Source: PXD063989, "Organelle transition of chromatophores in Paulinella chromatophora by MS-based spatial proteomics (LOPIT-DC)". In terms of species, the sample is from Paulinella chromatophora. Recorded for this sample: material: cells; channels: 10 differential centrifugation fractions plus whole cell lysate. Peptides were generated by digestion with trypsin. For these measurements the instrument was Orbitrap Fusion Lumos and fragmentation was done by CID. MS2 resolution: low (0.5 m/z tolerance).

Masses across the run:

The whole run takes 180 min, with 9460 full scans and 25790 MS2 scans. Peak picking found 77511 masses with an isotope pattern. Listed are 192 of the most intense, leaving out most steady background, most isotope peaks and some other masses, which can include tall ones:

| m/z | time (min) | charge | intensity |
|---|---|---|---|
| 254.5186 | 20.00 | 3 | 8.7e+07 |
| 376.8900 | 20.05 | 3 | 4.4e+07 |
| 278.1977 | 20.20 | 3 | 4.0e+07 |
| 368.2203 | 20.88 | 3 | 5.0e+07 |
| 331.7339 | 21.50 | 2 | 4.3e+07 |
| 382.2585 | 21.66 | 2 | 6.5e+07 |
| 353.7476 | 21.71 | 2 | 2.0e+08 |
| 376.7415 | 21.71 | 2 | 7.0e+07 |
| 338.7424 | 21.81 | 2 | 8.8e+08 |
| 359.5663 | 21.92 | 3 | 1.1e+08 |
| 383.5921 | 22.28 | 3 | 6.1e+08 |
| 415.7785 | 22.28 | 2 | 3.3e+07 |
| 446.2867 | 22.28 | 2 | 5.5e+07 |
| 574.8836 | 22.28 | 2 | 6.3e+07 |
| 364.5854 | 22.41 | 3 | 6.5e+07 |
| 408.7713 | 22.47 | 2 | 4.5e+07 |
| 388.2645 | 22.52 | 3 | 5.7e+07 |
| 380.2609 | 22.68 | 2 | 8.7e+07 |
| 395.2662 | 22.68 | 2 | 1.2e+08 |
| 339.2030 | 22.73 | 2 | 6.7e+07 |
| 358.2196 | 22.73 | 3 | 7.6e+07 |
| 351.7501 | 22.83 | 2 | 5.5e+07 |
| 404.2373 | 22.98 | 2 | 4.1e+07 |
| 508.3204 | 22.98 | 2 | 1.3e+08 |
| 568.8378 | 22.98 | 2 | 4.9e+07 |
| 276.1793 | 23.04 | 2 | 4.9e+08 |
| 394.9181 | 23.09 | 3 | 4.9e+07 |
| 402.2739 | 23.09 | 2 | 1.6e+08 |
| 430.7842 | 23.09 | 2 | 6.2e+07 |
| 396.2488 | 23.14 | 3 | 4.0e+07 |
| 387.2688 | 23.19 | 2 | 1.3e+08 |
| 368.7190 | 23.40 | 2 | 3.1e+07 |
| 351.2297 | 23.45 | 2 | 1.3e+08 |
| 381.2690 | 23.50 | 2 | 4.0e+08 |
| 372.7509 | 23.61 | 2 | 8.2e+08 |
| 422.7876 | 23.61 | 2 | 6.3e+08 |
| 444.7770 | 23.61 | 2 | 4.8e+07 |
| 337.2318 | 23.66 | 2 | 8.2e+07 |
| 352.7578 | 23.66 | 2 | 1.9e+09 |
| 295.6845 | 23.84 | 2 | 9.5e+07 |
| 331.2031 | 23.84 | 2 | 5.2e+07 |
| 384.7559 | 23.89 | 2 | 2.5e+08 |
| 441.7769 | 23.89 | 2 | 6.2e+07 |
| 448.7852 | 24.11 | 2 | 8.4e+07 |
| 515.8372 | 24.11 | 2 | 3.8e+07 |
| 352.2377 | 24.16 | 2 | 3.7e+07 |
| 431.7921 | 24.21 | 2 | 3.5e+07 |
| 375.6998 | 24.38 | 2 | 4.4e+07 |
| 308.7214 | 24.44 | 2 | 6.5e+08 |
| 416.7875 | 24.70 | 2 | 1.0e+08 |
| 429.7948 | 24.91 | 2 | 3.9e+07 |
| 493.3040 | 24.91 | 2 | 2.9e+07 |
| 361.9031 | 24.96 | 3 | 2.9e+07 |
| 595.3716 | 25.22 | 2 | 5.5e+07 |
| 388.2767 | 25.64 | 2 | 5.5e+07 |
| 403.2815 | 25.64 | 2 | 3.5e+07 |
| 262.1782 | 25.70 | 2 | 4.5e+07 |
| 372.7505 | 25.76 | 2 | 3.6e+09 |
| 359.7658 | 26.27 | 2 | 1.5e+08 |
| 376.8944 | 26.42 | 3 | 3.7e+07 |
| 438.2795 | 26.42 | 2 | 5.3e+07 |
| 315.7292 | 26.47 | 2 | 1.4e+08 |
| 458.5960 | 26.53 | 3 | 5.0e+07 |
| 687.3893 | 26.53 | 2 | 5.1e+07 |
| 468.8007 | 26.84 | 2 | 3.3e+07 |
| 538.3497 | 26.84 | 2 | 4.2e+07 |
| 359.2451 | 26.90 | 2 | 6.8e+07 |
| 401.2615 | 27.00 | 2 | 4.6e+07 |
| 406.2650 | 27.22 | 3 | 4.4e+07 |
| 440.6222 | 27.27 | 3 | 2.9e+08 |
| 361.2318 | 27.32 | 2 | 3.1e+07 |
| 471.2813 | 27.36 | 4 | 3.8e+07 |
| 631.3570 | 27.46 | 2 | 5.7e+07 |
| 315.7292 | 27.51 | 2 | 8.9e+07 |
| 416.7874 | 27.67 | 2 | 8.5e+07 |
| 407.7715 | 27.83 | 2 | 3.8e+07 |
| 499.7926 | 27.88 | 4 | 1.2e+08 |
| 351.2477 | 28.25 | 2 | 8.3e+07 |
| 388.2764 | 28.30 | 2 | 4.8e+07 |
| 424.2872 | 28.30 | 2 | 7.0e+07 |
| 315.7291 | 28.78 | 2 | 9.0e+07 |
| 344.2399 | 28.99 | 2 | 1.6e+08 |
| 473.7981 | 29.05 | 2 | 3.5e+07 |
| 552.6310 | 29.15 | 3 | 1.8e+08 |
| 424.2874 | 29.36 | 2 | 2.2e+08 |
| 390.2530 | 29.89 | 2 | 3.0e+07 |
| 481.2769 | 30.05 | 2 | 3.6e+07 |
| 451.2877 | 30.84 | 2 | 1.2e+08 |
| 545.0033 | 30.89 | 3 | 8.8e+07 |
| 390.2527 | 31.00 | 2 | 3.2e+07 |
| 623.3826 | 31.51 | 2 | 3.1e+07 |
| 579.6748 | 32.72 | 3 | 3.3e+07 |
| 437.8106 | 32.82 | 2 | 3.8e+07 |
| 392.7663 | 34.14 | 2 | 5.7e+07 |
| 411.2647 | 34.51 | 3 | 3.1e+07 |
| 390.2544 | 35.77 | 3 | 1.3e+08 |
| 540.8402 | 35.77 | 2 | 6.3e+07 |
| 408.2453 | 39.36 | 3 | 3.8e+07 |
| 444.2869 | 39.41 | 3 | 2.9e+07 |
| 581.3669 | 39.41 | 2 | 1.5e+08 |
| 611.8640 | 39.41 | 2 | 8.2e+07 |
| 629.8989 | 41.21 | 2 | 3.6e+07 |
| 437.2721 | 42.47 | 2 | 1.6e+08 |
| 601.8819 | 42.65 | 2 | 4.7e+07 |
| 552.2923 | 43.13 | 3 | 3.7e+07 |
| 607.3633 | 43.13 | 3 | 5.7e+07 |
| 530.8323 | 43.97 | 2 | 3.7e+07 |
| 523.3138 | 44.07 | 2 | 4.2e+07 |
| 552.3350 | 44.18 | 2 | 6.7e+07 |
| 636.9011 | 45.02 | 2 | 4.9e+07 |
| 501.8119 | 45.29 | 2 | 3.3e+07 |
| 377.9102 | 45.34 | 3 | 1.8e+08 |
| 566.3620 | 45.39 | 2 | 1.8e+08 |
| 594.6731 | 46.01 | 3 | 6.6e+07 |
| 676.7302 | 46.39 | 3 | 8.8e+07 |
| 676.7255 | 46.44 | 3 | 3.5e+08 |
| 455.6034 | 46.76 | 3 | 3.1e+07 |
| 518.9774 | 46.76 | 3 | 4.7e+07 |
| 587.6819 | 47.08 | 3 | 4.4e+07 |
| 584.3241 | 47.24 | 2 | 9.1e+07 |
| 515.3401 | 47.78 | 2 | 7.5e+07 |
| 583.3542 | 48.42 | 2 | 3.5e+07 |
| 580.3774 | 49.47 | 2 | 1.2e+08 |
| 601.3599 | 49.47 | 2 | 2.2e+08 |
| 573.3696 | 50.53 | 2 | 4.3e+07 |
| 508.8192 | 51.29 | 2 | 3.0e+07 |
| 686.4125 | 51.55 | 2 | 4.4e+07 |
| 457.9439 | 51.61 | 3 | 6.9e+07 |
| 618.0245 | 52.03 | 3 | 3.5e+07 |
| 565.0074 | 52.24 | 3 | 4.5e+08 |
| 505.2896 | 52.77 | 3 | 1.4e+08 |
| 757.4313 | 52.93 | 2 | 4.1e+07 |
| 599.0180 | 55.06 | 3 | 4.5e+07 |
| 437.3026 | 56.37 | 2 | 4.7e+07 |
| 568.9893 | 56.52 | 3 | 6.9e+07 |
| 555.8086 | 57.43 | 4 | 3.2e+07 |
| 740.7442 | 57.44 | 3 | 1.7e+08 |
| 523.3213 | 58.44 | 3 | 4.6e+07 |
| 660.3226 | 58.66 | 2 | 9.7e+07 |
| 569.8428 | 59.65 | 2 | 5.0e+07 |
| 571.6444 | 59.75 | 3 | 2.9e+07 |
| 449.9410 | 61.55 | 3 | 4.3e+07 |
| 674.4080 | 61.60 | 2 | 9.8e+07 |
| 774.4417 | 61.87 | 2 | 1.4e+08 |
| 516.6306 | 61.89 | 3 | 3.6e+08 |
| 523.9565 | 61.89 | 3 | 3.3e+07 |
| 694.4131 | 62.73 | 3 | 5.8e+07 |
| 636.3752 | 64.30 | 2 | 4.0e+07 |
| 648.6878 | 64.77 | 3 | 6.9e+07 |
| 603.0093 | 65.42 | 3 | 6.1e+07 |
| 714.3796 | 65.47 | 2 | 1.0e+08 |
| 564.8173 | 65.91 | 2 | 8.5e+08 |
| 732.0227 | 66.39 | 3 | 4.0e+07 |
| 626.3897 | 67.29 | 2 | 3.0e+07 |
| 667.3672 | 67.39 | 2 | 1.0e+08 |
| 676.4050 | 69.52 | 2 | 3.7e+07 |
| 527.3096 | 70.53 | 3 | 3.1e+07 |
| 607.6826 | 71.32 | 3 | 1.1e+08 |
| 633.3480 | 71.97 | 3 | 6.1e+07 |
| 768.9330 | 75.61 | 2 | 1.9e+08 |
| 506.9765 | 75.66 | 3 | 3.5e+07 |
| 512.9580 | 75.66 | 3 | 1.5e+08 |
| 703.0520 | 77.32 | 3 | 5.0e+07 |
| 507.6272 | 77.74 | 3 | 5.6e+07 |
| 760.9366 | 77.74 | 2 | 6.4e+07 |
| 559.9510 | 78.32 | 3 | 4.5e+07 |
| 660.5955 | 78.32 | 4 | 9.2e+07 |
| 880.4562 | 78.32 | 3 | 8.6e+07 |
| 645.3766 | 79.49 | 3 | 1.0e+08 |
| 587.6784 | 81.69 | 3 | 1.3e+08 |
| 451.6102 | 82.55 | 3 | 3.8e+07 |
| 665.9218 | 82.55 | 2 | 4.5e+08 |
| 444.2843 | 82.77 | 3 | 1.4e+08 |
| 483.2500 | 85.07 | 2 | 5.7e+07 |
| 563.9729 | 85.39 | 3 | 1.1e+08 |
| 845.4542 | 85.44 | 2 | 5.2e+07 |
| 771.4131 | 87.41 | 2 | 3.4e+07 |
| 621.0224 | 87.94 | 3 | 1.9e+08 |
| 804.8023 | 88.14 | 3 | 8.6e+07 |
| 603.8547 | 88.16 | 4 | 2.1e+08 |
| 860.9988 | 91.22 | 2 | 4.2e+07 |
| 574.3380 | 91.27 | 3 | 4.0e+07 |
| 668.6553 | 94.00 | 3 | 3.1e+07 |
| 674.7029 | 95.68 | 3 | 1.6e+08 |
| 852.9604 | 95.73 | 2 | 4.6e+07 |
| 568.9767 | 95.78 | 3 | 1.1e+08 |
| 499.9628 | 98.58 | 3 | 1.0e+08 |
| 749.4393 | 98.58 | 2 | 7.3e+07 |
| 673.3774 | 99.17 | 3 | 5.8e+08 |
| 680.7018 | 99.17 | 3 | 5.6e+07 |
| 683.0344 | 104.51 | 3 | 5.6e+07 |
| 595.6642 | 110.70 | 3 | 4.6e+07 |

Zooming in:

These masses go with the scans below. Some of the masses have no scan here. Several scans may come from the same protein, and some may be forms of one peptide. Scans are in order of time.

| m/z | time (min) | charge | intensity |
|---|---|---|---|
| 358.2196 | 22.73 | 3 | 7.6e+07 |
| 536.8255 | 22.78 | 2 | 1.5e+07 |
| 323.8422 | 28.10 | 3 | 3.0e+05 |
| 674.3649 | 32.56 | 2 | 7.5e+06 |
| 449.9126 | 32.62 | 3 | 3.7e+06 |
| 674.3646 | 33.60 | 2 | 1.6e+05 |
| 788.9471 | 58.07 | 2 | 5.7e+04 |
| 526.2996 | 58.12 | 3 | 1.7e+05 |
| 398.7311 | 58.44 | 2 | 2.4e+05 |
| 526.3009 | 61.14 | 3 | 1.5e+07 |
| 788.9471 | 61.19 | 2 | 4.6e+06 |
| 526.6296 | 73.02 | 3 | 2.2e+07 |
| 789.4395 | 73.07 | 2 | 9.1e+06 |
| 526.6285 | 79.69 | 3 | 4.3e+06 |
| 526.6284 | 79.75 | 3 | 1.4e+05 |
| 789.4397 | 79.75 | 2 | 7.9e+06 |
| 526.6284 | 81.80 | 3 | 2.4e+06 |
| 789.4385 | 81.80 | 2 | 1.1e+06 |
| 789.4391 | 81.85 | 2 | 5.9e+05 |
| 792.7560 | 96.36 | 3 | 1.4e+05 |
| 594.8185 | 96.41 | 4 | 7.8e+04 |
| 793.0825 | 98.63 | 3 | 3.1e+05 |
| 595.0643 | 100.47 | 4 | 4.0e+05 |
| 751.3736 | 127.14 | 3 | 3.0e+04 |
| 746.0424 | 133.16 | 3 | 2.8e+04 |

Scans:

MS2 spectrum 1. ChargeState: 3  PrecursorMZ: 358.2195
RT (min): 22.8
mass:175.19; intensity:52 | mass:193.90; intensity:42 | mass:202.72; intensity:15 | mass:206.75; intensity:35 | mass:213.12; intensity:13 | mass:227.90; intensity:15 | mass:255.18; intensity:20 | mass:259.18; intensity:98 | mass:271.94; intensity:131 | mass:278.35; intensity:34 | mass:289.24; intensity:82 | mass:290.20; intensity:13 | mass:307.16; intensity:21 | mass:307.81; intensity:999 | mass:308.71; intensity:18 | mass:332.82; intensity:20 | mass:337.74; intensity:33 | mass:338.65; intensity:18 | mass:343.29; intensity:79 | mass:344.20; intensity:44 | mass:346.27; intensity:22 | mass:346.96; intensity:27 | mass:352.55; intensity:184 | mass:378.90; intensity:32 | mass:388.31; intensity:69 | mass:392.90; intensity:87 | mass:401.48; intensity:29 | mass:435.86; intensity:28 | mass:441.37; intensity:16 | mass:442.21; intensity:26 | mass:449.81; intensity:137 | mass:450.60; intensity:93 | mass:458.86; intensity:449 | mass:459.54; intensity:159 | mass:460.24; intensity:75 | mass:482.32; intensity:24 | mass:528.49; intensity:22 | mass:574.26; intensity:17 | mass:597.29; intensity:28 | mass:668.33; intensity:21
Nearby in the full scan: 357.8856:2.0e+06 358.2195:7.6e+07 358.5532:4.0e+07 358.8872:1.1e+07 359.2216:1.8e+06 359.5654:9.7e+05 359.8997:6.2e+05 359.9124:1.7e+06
Interpretation: [+229.1629]-RIDAVNR
Match confidence: about even
Also possible: [+229.1629]-RLDAVNR (about even)
I/L variants: identical fragment masses.
Annotation, taking the likeliest candidate:
y1	175.19
y2	289.24
b3++	307.81
b4++	343.29
p-H2O+++	352.55
y3	388.31
b5++	392.90
b6++	449.81

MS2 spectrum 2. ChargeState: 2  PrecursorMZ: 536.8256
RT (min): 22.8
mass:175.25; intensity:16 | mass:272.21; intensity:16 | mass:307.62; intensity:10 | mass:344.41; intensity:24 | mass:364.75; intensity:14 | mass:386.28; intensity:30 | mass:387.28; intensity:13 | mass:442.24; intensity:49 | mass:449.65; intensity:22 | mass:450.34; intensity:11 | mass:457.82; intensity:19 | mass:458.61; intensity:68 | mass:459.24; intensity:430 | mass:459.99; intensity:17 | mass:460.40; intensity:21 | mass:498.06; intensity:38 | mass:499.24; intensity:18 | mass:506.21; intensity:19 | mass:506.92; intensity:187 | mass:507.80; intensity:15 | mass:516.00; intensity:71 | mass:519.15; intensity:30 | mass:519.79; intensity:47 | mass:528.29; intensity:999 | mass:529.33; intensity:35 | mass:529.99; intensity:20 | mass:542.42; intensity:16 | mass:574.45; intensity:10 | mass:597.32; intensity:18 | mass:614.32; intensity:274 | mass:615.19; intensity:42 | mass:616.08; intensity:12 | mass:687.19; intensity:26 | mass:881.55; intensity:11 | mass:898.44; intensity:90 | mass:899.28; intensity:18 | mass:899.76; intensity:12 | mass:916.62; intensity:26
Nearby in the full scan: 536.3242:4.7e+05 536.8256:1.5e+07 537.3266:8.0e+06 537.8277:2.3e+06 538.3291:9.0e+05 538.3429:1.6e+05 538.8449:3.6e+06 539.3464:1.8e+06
Interpretation: [+229.1629]-RIDAVNR
Match confidence: about even
Also possible: [+229.1629]-RLDAVNR (about even)
I/L variants: identical fragment masses.
Annotation, taking the likeliest candidate:
y6++	344.41
b1	386.28
y4-NH3	442.24
y4	459.24
b3	614.32
b3 13C	615.19
y6	687.19
b6	898.44
b6 13C	899.28

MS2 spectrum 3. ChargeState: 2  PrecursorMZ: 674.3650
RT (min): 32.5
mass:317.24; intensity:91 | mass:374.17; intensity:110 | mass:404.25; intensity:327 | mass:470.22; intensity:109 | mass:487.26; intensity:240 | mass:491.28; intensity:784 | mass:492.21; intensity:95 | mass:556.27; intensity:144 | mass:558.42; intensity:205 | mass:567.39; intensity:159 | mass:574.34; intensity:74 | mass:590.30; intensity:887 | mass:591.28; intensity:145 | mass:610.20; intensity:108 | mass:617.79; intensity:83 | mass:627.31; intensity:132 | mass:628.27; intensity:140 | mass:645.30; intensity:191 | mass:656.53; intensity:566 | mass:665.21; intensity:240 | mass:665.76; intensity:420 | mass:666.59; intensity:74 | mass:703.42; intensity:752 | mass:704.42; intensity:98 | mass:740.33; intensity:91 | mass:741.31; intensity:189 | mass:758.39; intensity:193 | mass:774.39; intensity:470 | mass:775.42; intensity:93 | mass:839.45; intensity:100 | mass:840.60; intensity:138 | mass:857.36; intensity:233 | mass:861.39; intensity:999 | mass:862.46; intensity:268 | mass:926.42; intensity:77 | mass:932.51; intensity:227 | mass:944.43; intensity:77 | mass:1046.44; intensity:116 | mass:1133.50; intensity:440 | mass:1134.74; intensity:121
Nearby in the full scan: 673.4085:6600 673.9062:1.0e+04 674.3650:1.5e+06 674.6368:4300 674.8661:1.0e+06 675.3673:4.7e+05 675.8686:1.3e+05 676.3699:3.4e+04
Interpretation: ITSNASAIVSSAAR
Match confidence: almost certain
Annotation:
y3	317.24
y4	404.25
b5-NH3	470.22
b5	487.26
y5	491.28
y5 13C	492.21
b6-H2O	556.27
y12-H2O++	558.42
y12++	567.39
b6	574.34
y6	590.30
y6 13C	591.28
y13++	617.79
b7-H2O	627.31
b7-NH3	628.27
b7	645.30
p-H2O++	665.76
y7	703.42
y7 13C	704.42
b8-H2O	740.33
b8-NH3	741.31
b8	758.39
y8	774.39
y8 13C	775.42
b9-H2O	839.45
b9	857.36
y9	861.39
y9 13C	862.46
b10-H2O	926.42
y10	932.51
b10	944.43
y11	1046.44
y12	1133.50

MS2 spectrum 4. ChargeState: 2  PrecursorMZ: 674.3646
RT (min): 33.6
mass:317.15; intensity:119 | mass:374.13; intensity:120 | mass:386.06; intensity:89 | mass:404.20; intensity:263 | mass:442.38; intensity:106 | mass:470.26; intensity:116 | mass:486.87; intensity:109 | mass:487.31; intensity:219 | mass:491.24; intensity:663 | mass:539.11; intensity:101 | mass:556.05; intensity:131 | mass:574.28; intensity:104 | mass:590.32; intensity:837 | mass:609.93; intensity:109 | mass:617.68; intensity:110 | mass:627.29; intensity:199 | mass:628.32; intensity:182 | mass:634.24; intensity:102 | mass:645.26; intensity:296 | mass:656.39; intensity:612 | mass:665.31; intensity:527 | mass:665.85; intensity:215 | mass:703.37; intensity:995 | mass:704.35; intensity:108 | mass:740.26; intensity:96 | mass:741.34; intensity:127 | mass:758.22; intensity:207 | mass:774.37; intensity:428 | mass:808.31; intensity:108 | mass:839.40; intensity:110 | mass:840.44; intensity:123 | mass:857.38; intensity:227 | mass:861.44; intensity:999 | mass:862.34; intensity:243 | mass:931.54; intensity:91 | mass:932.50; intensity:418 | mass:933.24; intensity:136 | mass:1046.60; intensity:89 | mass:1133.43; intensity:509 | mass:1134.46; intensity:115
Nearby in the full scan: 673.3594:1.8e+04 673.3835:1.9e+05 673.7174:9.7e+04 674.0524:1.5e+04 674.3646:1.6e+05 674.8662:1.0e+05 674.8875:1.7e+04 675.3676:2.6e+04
The same precursor as scan 3. Shared peaks include scan 3's y5, y6, y7, y8, y9, y10, y11 and y12.
Interpretation: ITSNASAIVSSAAR
Match confidence: almost certain
Annotation:
y3	317.15
y4	404.20
b5-NH3	470.26
b5	487.31
y5	491.24
b6	574.28
y6	590.32
b7-H2O	627.29
b7	645.26
p-H2O++	665.31
y7	703.37
y7 13C	704.35
b8-H2O	740.26
b8-NH3	741.34
b8	758.22
y8	774.37
b9-H2O	839.40
b9-NH3	840.44
b9	857.38
y9	861.44
y9 13C	862.34
y10	932.50
y11	1046.60
y12	1133.43
y12 13C	1134.46

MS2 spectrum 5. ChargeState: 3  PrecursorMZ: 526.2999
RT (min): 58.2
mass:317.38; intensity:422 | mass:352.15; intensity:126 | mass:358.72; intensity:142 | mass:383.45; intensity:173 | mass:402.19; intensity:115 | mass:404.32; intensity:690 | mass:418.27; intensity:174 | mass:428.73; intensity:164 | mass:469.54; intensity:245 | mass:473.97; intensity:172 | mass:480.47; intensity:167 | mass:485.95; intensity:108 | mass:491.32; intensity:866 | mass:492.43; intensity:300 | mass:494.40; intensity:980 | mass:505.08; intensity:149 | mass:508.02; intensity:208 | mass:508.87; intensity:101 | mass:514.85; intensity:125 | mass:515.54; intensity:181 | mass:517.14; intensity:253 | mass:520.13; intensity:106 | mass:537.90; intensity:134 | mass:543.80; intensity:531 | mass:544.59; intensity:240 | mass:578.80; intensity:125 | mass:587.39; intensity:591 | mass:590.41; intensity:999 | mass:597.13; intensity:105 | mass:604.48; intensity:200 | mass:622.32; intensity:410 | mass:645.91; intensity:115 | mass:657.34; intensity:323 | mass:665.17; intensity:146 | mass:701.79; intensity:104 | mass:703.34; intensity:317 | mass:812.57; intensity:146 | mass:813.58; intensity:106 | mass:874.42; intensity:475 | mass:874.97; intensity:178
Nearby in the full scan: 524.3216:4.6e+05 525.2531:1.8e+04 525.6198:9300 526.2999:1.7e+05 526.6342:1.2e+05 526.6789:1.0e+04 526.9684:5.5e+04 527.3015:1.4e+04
Relative to scan 3, the neutral mass is about 229.16 Da heavier. The peaks in common include scan 3's y3, y4, y5, y6 and y7. Shifted by that mass: that scan's b7 to 874.42.
Interpretation: [+229.1629]-ITSNASAIVSSAAR
Match confidence: highly likely
Annotation:
y3	317.38
y7++	352.15
y4	404.32
y5	491.32
y5 13C	492.43
b8++	494.40
b9++	543.80
b10++	587.39
y6	590.41
b12-H2O++	657.34
y7	703.34
b7	874.42

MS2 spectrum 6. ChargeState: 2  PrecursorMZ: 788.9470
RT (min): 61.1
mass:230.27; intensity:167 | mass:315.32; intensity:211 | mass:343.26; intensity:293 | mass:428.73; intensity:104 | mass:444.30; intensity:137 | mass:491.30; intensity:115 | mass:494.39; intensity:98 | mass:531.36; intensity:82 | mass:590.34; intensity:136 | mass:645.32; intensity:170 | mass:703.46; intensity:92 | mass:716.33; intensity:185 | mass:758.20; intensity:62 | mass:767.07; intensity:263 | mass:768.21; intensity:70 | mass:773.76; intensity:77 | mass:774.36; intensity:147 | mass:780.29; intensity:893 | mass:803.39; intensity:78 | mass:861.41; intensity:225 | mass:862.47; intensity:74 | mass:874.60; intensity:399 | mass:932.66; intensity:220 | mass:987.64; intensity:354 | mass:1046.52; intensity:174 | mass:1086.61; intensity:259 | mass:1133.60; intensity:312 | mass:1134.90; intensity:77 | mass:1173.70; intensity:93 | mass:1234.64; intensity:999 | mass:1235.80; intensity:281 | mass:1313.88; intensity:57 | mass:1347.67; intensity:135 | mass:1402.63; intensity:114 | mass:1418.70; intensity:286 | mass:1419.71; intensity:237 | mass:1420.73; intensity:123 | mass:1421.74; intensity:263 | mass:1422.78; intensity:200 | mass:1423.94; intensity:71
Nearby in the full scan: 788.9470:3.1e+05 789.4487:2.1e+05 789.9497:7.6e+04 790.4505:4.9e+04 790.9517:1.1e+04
Same neutral mass as scan 5, at another charge, but 3 min later. Shared peaks include that scan's b7, y5, y6 and y7.
Interpretation: [+229.1629]-ITSNASAIVSSAAR
Match confidence: almost certain
Annotation:
a1	315.32
b1	343.26
b2	444.30
y5	491.30
b3	531.36
y6	590.34
b4	645.32
y7	703.46
b5	716.33
y8	774.36
p-H2O++	780.29
b6	803.39
y9	861.41
y9 13C	862.47
b7	874.60
y10	932.66
b8	987.64
y11	1046.52
b9	1086.61
y12	1133.60
b10	1173.70
y13	1234.64
y13 13C	1235.80
b12-H2O	1313.88
b13	1402.63

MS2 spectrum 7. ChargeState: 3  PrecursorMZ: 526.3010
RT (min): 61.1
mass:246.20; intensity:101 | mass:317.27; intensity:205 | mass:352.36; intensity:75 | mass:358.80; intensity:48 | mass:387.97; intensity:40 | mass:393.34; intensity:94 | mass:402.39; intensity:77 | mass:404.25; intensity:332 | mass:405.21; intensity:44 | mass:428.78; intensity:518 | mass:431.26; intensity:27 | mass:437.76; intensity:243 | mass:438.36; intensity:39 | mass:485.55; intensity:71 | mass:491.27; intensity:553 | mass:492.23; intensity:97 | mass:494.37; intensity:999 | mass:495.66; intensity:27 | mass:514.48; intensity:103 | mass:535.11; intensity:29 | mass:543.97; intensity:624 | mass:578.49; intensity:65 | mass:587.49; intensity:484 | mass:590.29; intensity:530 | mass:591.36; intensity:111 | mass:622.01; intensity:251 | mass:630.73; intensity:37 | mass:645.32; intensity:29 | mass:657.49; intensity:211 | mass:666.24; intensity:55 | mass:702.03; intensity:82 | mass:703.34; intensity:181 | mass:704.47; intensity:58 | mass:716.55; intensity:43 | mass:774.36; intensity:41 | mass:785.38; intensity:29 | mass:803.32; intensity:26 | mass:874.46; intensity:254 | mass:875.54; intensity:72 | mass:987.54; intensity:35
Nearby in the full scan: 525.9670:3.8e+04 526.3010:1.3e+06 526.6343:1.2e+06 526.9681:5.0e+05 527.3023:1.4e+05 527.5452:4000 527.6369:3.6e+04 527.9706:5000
The same neutral mass as scan 6, in a different charge state and at about the same time. The peaks in common include scan 6's b5, b6, b7, b8, y5, y6, y7 and y8.
Interpretation: [+229.1629]-ITSNASAIVSSAAR
Match confidence: almost certain
Annotation:
y2	246.20
y3	317.27
y7++	352.36
y8++	387.97
y4	404.25
y4 13C	405.21
b7-H2O++	428.78
y9++	431.26
b7++	437.76
y5	491.27
y5 13C	492.23
b8++	494.37
b9++	543.97
b10-H2O++	578.49
b10++	587.49
y6	590.29
y6 13C	591.36
b11-H2O++	622.01
b4	645.32
b12-H2O++	657.49
b13++	702.03
y7	703.34
y7 13C	704.47
b5	716.55
y8	774.36
b6-H2O	785.38
b6	803.32
b7	874.46
b7 13C	875.54
b8	987.54

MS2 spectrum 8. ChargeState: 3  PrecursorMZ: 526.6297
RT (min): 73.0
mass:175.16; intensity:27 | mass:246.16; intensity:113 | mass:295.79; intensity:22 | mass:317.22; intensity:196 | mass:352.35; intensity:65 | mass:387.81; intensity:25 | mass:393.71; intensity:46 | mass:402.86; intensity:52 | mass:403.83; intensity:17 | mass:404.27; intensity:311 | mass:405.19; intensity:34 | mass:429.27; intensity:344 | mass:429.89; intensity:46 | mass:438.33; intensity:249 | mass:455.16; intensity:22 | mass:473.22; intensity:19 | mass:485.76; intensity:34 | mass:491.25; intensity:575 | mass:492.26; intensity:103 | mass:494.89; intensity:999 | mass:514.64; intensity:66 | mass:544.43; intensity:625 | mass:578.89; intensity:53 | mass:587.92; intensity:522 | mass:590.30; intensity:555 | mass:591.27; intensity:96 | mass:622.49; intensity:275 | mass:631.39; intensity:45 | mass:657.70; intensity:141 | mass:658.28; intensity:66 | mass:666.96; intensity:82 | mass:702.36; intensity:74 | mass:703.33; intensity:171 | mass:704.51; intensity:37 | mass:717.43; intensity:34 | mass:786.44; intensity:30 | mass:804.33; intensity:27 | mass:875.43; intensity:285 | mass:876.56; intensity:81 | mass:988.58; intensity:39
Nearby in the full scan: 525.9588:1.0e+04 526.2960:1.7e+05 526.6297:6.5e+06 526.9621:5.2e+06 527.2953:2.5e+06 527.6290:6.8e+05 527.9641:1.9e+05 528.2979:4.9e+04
Relative to scan 7, the neutral mass is about 0.99 Da heavier. Recurring here: scan 7's y2, y3, y4, y5, y6, y7, y7++ and y8++.
Interpretation: [+229.1629]-ITSN[+0.9840]ASAIVSSAAR
Match confidence: highly likely
Annotation:
y1	175.16
y2	246.16
y6++	295.79
y3	317.22
y7++	352.35
y8++	387.81
y4	404.27
y4 13C	405.19
b7-H2O++	429.27
b7++	438.33
y5-H2O	473.22
b8-H2O++	485.76
y5	491.25
y5 13C	492.26
b8++	494.89
b9++	544.43
b10-H2O++	578.89
b10++	587.92
y6	590.30
y6 13C	591.27
b11-H2O++	622.49
b11++	631.39
b12++	666.96
b13++	702.36
y7	703.33
y7 13C	704.51
b5	717.43
b6-H2O	786.44
b6	804.33
b7	875.43
b7 13C	876.56
b8	988.58

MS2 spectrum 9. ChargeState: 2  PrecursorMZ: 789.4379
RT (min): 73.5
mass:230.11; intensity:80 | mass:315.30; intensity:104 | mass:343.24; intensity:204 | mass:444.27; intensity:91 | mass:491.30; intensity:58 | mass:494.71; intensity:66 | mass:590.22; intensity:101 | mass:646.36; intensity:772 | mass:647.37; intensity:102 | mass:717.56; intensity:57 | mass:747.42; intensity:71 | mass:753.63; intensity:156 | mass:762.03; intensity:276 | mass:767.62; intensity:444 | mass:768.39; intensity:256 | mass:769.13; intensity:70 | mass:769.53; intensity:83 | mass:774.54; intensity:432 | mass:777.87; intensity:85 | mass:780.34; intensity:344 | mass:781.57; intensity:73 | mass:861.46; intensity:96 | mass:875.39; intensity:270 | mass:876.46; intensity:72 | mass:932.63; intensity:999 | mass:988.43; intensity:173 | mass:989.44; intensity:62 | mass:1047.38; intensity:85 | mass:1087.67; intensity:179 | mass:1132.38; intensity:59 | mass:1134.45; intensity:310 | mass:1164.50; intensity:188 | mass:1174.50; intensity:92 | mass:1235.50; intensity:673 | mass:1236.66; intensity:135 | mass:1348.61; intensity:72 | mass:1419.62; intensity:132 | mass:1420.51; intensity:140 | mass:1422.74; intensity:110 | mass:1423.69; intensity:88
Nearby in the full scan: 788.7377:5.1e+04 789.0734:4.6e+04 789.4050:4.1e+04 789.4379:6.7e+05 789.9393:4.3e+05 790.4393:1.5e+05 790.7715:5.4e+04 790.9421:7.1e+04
Same neutral mass as scan 8, in a different charge state and at about the same time. Shared peaks include that scan's b5, b7, b8, y5 and y6.
Interpretation: [+229.1629]-ITSN[+0.9840]ASAIVSSAAR
Match confidence: almost certain
Annotation:
a1	315.30
b1	343.24
b2	444.27
y5	491.30
y6	590.22
b4	646.36
b4 13C	647.37
b5	717.56
y8	774.54
p-H2O++	780.34
y9	861.46
b7	875.39
b7 13C	876.46
y10	932.63
b8	988.43
b8 13C	989.44
y11	1047.38
b9	1087.67
y12	1134.45
b10	1174.50
y13	1235.50
y13 13C	1236.66

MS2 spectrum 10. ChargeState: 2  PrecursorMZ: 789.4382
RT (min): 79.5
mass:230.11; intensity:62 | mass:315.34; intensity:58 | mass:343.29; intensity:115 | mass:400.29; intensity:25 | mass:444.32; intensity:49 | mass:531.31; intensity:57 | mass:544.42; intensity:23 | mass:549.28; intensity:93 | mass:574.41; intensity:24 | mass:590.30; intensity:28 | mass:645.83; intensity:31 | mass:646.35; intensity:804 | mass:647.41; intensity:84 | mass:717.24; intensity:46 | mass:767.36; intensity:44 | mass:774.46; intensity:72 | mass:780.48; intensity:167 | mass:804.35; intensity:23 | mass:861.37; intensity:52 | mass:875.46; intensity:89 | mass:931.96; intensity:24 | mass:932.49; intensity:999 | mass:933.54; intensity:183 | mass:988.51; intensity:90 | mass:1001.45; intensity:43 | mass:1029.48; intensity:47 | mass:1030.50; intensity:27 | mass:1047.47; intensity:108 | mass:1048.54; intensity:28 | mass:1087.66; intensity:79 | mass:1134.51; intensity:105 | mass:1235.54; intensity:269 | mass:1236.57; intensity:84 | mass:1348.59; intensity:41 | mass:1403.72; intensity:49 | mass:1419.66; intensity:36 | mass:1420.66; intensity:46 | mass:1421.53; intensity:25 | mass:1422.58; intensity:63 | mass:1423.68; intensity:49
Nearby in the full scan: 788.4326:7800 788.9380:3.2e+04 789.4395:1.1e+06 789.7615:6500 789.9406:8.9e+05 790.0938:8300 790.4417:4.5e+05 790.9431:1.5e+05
Same precursor as scan 9, but 6 min later. Recurring here: that scan's b9, y6, y8, y9, y10, y11, y12 and y13.
Interpretation: [+229.1629]-ITSN[+0.9840]ASAIVSSAAR
Match confidence: almost certain
Annotation:
a1	315.34
b1	343.29
b2	444.32
b3	531.31
y6	590.30
b4	646.35
b4 13C	647.41
b5	717.24
y8	774.46
p-H2O++	780.48
b6	804.35
y9	861.37
b7	875.46
y10	932.49
y10 13C	933.54
b8	988.51
y11-H2O	1029.48
y11	1047.47
y11 13C	1048.54
b9	1087.66
y12	1134.51
y13	1235.54
y13 13C	1236.57
b13	1403.72

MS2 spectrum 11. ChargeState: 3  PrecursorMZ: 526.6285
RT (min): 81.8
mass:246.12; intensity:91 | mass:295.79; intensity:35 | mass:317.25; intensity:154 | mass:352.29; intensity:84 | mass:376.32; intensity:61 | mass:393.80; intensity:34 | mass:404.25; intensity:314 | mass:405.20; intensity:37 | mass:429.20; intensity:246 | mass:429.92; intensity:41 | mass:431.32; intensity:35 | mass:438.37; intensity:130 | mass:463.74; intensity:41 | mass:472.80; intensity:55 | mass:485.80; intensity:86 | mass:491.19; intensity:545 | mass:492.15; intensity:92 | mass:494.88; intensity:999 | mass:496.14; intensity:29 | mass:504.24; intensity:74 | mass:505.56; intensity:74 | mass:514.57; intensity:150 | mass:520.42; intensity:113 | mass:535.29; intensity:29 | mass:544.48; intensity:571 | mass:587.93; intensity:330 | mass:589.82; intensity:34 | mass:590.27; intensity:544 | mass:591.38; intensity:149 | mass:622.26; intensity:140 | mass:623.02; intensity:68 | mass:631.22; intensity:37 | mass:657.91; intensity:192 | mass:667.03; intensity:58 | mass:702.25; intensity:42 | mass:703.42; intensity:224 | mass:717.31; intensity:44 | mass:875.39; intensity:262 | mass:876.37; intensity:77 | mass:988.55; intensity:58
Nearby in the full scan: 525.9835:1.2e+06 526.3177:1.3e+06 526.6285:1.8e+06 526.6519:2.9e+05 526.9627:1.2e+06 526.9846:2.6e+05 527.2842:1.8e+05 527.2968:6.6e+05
The same neutral mass as scan 10, at another charge, but 2 min later. Shared peaks include scan 10's b5, b7, b8 and y6.
Interpretation: [+229.1629]-ITSN[+0.9840]ASAIVSSAAR
Match confidence: highly likely
Annotation:
y2	246.12
y6++	295.79
y3	317.25
y7++	352.29
y4	404.25
y4 13C	405.20
b7-H2O++	429.20
y9++	431.32
b7++	438.37
b8-H2O++	485.80
y5	491.19
y5 13C	492.15
b8++	494.88
b9-H2O++	535.29
b9++	544.48
b10++	587.93
y6	590.27
y6 13C	591.38
b11-H2O++	622.26
b11++	631.22
b12-H2O++	657.91
b12++	667.03
y7	703.42
b5	717.31
b7	875.39
b7 13C	876.37
b8	988.55

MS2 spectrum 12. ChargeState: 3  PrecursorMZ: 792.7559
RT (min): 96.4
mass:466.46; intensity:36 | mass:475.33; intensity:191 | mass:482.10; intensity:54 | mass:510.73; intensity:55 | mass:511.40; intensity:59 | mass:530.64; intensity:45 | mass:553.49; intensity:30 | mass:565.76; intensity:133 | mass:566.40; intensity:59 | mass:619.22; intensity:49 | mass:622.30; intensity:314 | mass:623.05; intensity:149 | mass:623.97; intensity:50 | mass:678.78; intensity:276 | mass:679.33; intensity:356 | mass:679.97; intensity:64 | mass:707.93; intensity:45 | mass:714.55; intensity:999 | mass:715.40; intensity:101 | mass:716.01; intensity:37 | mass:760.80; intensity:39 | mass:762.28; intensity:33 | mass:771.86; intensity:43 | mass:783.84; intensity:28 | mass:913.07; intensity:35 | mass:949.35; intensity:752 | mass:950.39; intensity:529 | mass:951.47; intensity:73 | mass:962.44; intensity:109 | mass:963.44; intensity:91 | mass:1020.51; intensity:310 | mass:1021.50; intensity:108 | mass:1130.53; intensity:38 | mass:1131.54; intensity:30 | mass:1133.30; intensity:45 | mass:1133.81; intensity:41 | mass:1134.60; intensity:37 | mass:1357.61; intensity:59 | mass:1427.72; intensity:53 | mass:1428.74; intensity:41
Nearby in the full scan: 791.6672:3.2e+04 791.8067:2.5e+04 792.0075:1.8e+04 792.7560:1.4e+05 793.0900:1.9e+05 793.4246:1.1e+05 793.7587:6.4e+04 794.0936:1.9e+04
Interpretation: [+229.1629]-ELFSQQPALIAPGGNAYTNR
Match confidence: highly likely
Annotation:
y9++	475.33
y10++	510.73
b8++	565.76
b3	619.22
b9++	622.30
b10++	679.33
y14++	707.93
b11++	714.55
y15++	771.86
y9	949.35
y9 13C	950.39
b6	962.44
y10	1020.51
y10 13C	1021.50
b8	1130.53
b8 13C	1131.54
b11	1427.72
b11 13C	1428.74

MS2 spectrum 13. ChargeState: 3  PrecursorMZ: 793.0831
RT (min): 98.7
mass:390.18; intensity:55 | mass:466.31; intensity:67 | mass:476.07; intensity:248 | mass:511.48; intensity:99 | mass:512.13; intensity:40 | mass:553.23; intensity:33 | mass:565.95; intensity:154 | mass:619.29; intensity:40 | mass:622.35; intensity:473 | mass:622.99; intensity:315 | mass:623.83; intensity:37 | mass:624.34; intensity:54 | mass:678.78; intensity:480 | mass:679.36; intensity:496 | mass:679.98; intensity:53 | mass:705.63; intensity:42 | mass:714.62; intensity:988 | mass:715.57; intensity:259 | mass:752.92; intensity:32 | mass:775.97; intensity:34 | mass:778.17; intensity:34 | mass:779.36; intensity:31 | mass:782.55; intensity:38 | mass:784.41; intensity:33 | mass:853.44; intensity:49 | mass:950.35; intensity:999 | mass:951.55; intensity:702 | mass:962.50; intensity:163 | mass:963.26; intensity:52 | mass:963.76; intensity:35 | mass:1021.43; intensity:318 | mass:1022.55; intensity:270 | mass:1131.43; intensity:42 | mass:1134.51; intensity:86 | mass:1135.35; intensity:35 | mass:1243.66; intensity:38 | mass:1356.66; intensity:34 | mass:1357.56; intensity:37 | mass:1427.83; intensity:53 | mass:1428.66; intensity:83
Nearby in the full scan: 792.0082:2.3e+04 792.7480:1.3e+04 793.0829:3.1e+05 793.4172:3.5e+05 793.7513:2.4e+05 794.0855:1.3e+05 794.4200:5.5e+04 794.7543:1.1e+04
Compared with scan 12, the neutral mass is about 0.98 Da heavier. Shared peaks include that scan's b3, b6, b8++, b9++, b10++, b11 and b11++.
Interpretation: [+229.1629]-ELFSQQPALIAPGGN[+0.9840]AYTNR
Match confidence: highly likely
Annotation:
y3	390.18
y9++	476.07
y10++	511.48
y4	553.23
b8++	565.95
b3	619.29
b9++	622.35
b10++	679.36
b11-H2O++	705.63
b11++	714.62
b13-H2O++	782.55
y8	853.44
y9	950.35
b6	962.50
y10	1021.43
y11	1134.51
y11 13C	1135.35
b9	1243.66
b10	1356.66
b11	1427.83

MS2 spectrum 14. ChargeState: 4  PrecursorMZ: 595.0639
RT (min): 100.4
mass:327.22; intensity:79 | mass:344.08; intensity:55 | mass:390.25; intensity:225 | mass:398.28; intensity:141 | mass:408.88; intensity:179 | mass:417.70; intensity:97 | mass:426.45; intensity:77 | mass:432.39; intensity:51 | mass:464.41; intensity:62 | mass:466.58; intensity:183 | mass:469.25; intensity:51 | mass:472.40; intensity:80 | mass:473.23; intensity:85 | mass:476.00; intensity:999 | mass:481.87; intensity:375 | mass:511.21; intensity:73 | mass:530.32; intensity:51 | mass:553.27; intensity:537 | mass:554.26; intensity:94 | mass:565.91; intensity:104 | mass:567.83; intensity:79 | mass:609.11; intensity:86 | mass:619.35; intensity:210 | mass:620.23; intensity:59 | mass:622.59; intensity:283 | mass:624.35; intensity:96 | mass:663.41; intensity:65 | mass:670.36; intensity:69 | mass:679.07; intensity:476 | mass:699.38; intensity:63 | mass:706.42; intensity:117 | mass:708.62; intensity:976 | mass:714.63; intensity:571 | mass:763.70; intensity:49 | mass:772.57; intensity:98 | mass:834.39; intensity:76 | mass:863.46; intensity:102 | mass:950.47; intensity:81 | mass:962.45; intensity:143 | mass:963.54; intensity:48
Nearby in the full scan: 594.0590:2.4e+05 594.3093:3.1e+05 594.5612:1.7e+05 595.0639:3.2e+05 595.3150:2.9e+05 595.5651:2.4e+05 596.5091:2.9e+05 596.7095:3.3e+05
Same neutral mass as scan 13, at another charge, but 2 min later. The peaks in common include scan 13's b9++, b10++, b11++, y3, y4, y9, y9++ and y10++.
Interpretation: [+229.1629]-ELFSQQPALIAPGGN[+0.9840]AYTNR
Match confidence: more likely than not
Annotation:
y3	390.25
b2	472.40
y9++	476.00
b6++	481.87
y10++	511.21
y4	553.27
y4 13C	554.26
b8++	565.91
y11++	567.83
b3	619.35
b3 13C	620.23
b9++	622.59
y5	624.35
b10++	679.07
y14-H2O++	699.38
b4	706.42
y14++	708.62
b11++	714.63
y15++	772.57
b5	834.39
y9	950.47
b6	962.45
b6 13C	963.54

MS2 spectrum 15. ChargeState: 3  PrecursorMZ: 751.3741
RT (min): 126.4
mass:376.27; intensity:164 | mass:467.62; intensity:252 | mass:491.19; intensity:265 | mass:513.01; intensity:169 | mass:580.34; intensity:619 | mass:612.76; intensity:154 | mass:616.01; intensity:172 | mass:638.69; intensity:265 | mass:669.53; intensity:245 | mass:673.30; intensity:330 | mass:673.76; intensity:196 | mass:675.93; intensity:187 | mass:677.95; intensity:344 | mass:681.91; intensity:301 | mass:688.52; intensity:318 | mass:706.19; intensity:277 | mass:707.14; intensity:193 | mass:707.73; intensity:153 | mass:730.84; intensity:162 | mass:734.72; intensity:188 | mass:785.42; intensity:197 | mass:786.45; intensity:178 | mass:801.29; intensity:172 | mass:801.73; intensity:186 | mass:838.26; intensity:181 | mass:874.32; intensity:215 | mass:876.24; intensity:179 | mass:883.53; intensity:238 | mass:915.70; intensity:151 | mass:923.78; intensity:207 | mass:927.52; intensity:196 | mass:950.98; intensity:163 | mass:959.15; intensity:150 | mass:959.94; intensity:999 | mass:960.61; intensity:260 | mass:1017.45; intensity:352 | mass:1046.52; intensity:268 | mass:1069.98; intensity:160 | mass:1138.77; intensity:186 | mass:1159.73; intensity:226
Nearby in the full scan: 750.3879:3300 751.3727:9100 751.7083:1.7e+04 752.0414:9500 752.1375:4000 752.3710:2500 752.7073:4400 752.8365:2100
Interpretation: [+229.1629]-GEFINAGQIDALAAM[+15.9949]VADSN
Match confidence: about even
Annotation:
b9++	580.34
b11++	673.30
y7-NH3	706.19
b14++	801.29
b15++	874.32
b17++	959.94
b18++	1017.45
b8	1046.52
b9	1159.73

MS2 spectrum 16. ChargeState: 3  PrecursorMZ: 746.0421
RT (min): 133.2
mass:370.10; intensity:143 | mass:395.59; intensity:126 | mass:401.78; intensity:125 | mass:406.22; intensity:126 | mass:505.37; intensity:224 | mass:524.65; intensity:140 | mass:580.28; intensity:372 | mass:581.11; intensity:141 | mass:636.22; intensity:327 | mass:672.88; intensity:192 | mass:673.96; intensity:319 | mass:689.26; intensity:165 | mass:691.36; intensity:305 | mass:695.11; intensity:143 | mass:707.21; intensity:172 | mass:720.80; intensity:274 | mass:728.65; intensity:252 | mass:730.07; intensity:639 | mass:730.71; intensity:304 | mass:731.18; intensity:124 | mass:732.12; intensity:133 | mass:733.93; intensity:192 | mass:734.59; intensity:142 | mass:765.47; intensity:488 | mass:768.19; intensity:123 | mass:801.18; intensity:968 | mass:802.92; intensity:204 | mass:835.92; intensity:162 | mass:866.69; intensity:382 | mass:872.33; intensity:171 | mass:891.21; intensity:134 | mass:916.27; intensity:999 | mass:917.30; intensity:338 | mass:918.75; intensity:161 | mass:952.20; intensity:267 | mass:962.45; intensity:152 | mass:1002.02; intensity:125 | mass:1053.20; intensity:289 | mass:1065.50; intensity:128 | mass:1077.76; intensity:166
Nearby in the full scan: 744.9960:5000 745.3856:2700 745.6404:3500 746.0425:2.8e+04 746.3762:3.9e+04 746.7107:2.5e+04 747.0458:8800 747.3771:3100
Interpretation: [+229.1629]-GEFINAGQIDALAAMVADSN
Match confidence: highly likely
Annotation:
y4	406.22
y5	505.37
y6	636.22
y7	707.21
b12++	730.07
b13++	765.47
b14++	801.18
b15++	866.69
b16++	916.27
b7	918.75
y10	962.45
y11	1077.76

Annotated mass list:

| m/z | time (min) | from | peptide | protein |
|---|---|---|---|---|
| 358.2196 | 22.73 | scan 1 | [+229.1629]-RIDAVNR (I or L uncertain) | cpcB |
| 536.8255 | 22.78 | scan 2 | [+229.1629]-RIDAVNR (I or L uncertain) | cpcB |
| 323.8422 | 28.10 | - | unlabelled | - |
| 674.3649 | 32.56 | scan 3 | ITSNASAIVSSAAR | cpcB |
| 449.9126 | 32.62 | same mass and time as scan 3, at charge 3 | ITSNASAIVSSAAR | cpcB |
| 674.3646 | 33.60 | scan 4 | ITSNASAIVSSAAR | cpcB |
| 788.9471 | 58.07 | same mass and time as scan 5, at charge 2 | [+229.1629]-ITSNASAIVSSAAR | cpcB |
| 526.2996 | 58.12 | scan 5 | [+229.1629]-ITSNASAIVSSAAR | cpcB |
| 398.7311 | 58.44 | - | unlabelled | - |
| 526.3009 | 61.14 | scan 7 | [+229.1629]-ITSNASAIVSSAAR | cpcB |
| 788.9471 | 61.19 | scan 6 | [+229.1629]-ITSNASAIVSSAAR | cpcB |
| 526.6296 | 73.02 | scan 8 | [+229.1629]-ITSN[+0.9840]ASAIVSSAAR | cpcB |
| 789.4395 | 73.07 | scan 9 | [+229.1629]-ITSN[+0.9840]ASAIVSSAAR | cpcB |
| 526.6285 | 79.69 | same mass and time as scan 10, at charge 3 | [+229.1629]-ITSN[+0.9840]ASAIVSSAAR | cpcB |
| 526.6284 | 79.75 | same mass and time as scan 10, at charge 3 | [+229.1629]-ITSN[+0.9840]ASAIVSSAAR | cpcB |
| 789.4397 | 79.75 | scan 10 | [+229.1629]-ITSN[+0.9840]ASAIVSSAAR | cpcB |
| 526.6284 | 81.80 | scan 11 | [+229.1629]-ITSN[+0.9840]ASAIVSSAAR | cpcB |
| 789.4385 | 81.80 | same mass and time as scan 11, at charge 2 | [+229.1629]-ITSN[+0.9840]ASAIVSSAAR | cpcB |
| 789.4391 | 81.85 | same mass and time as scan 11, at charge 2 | [+229.1629]-ITSN[+0.9840]ASAIVSSAAR | cpcB |
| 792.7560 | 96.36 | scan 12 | [+229.1629]-ELFSQQPALIAPGGNAYTNR | cpcB |
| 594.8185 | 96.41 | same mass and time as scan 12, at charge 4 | [+229.1629]-ELFSQQPALIAPGGNAYTNR | cpcB |
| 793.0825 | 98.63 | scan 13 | [+229.1629]-ELFSQQPALIAPGGN[+0.9840]AYTNR | cpcB |
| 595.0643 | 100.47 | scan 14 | [+229.1629]-ELFSQQPALIAPGGN[+0.9840]AYTNR (uncertain) | cpcB, if the peptide is right |
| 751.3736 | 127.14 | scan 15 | [+229.1629]-GEFINAGQIDALAAM[+15.9949]VADSN (uncertain) | cpcB, if the peptide is right |
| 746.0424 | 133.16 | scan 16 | [+229.1629]-GEFINAGQIDALAAMVADSN | cpcB |

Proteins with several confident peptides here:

- Scans 1, 2, 3, 4, 5, 6, 7, 8, 9, 10, 11, 12, 13 and 16: 4 peptides of Phycocyanin beta subunit (cpcB, B1X534, Paulinella chromatophora). These scans cover residues 16-35 and 37-77 of its 172 residues. Scans 14 and 15 may belong here too.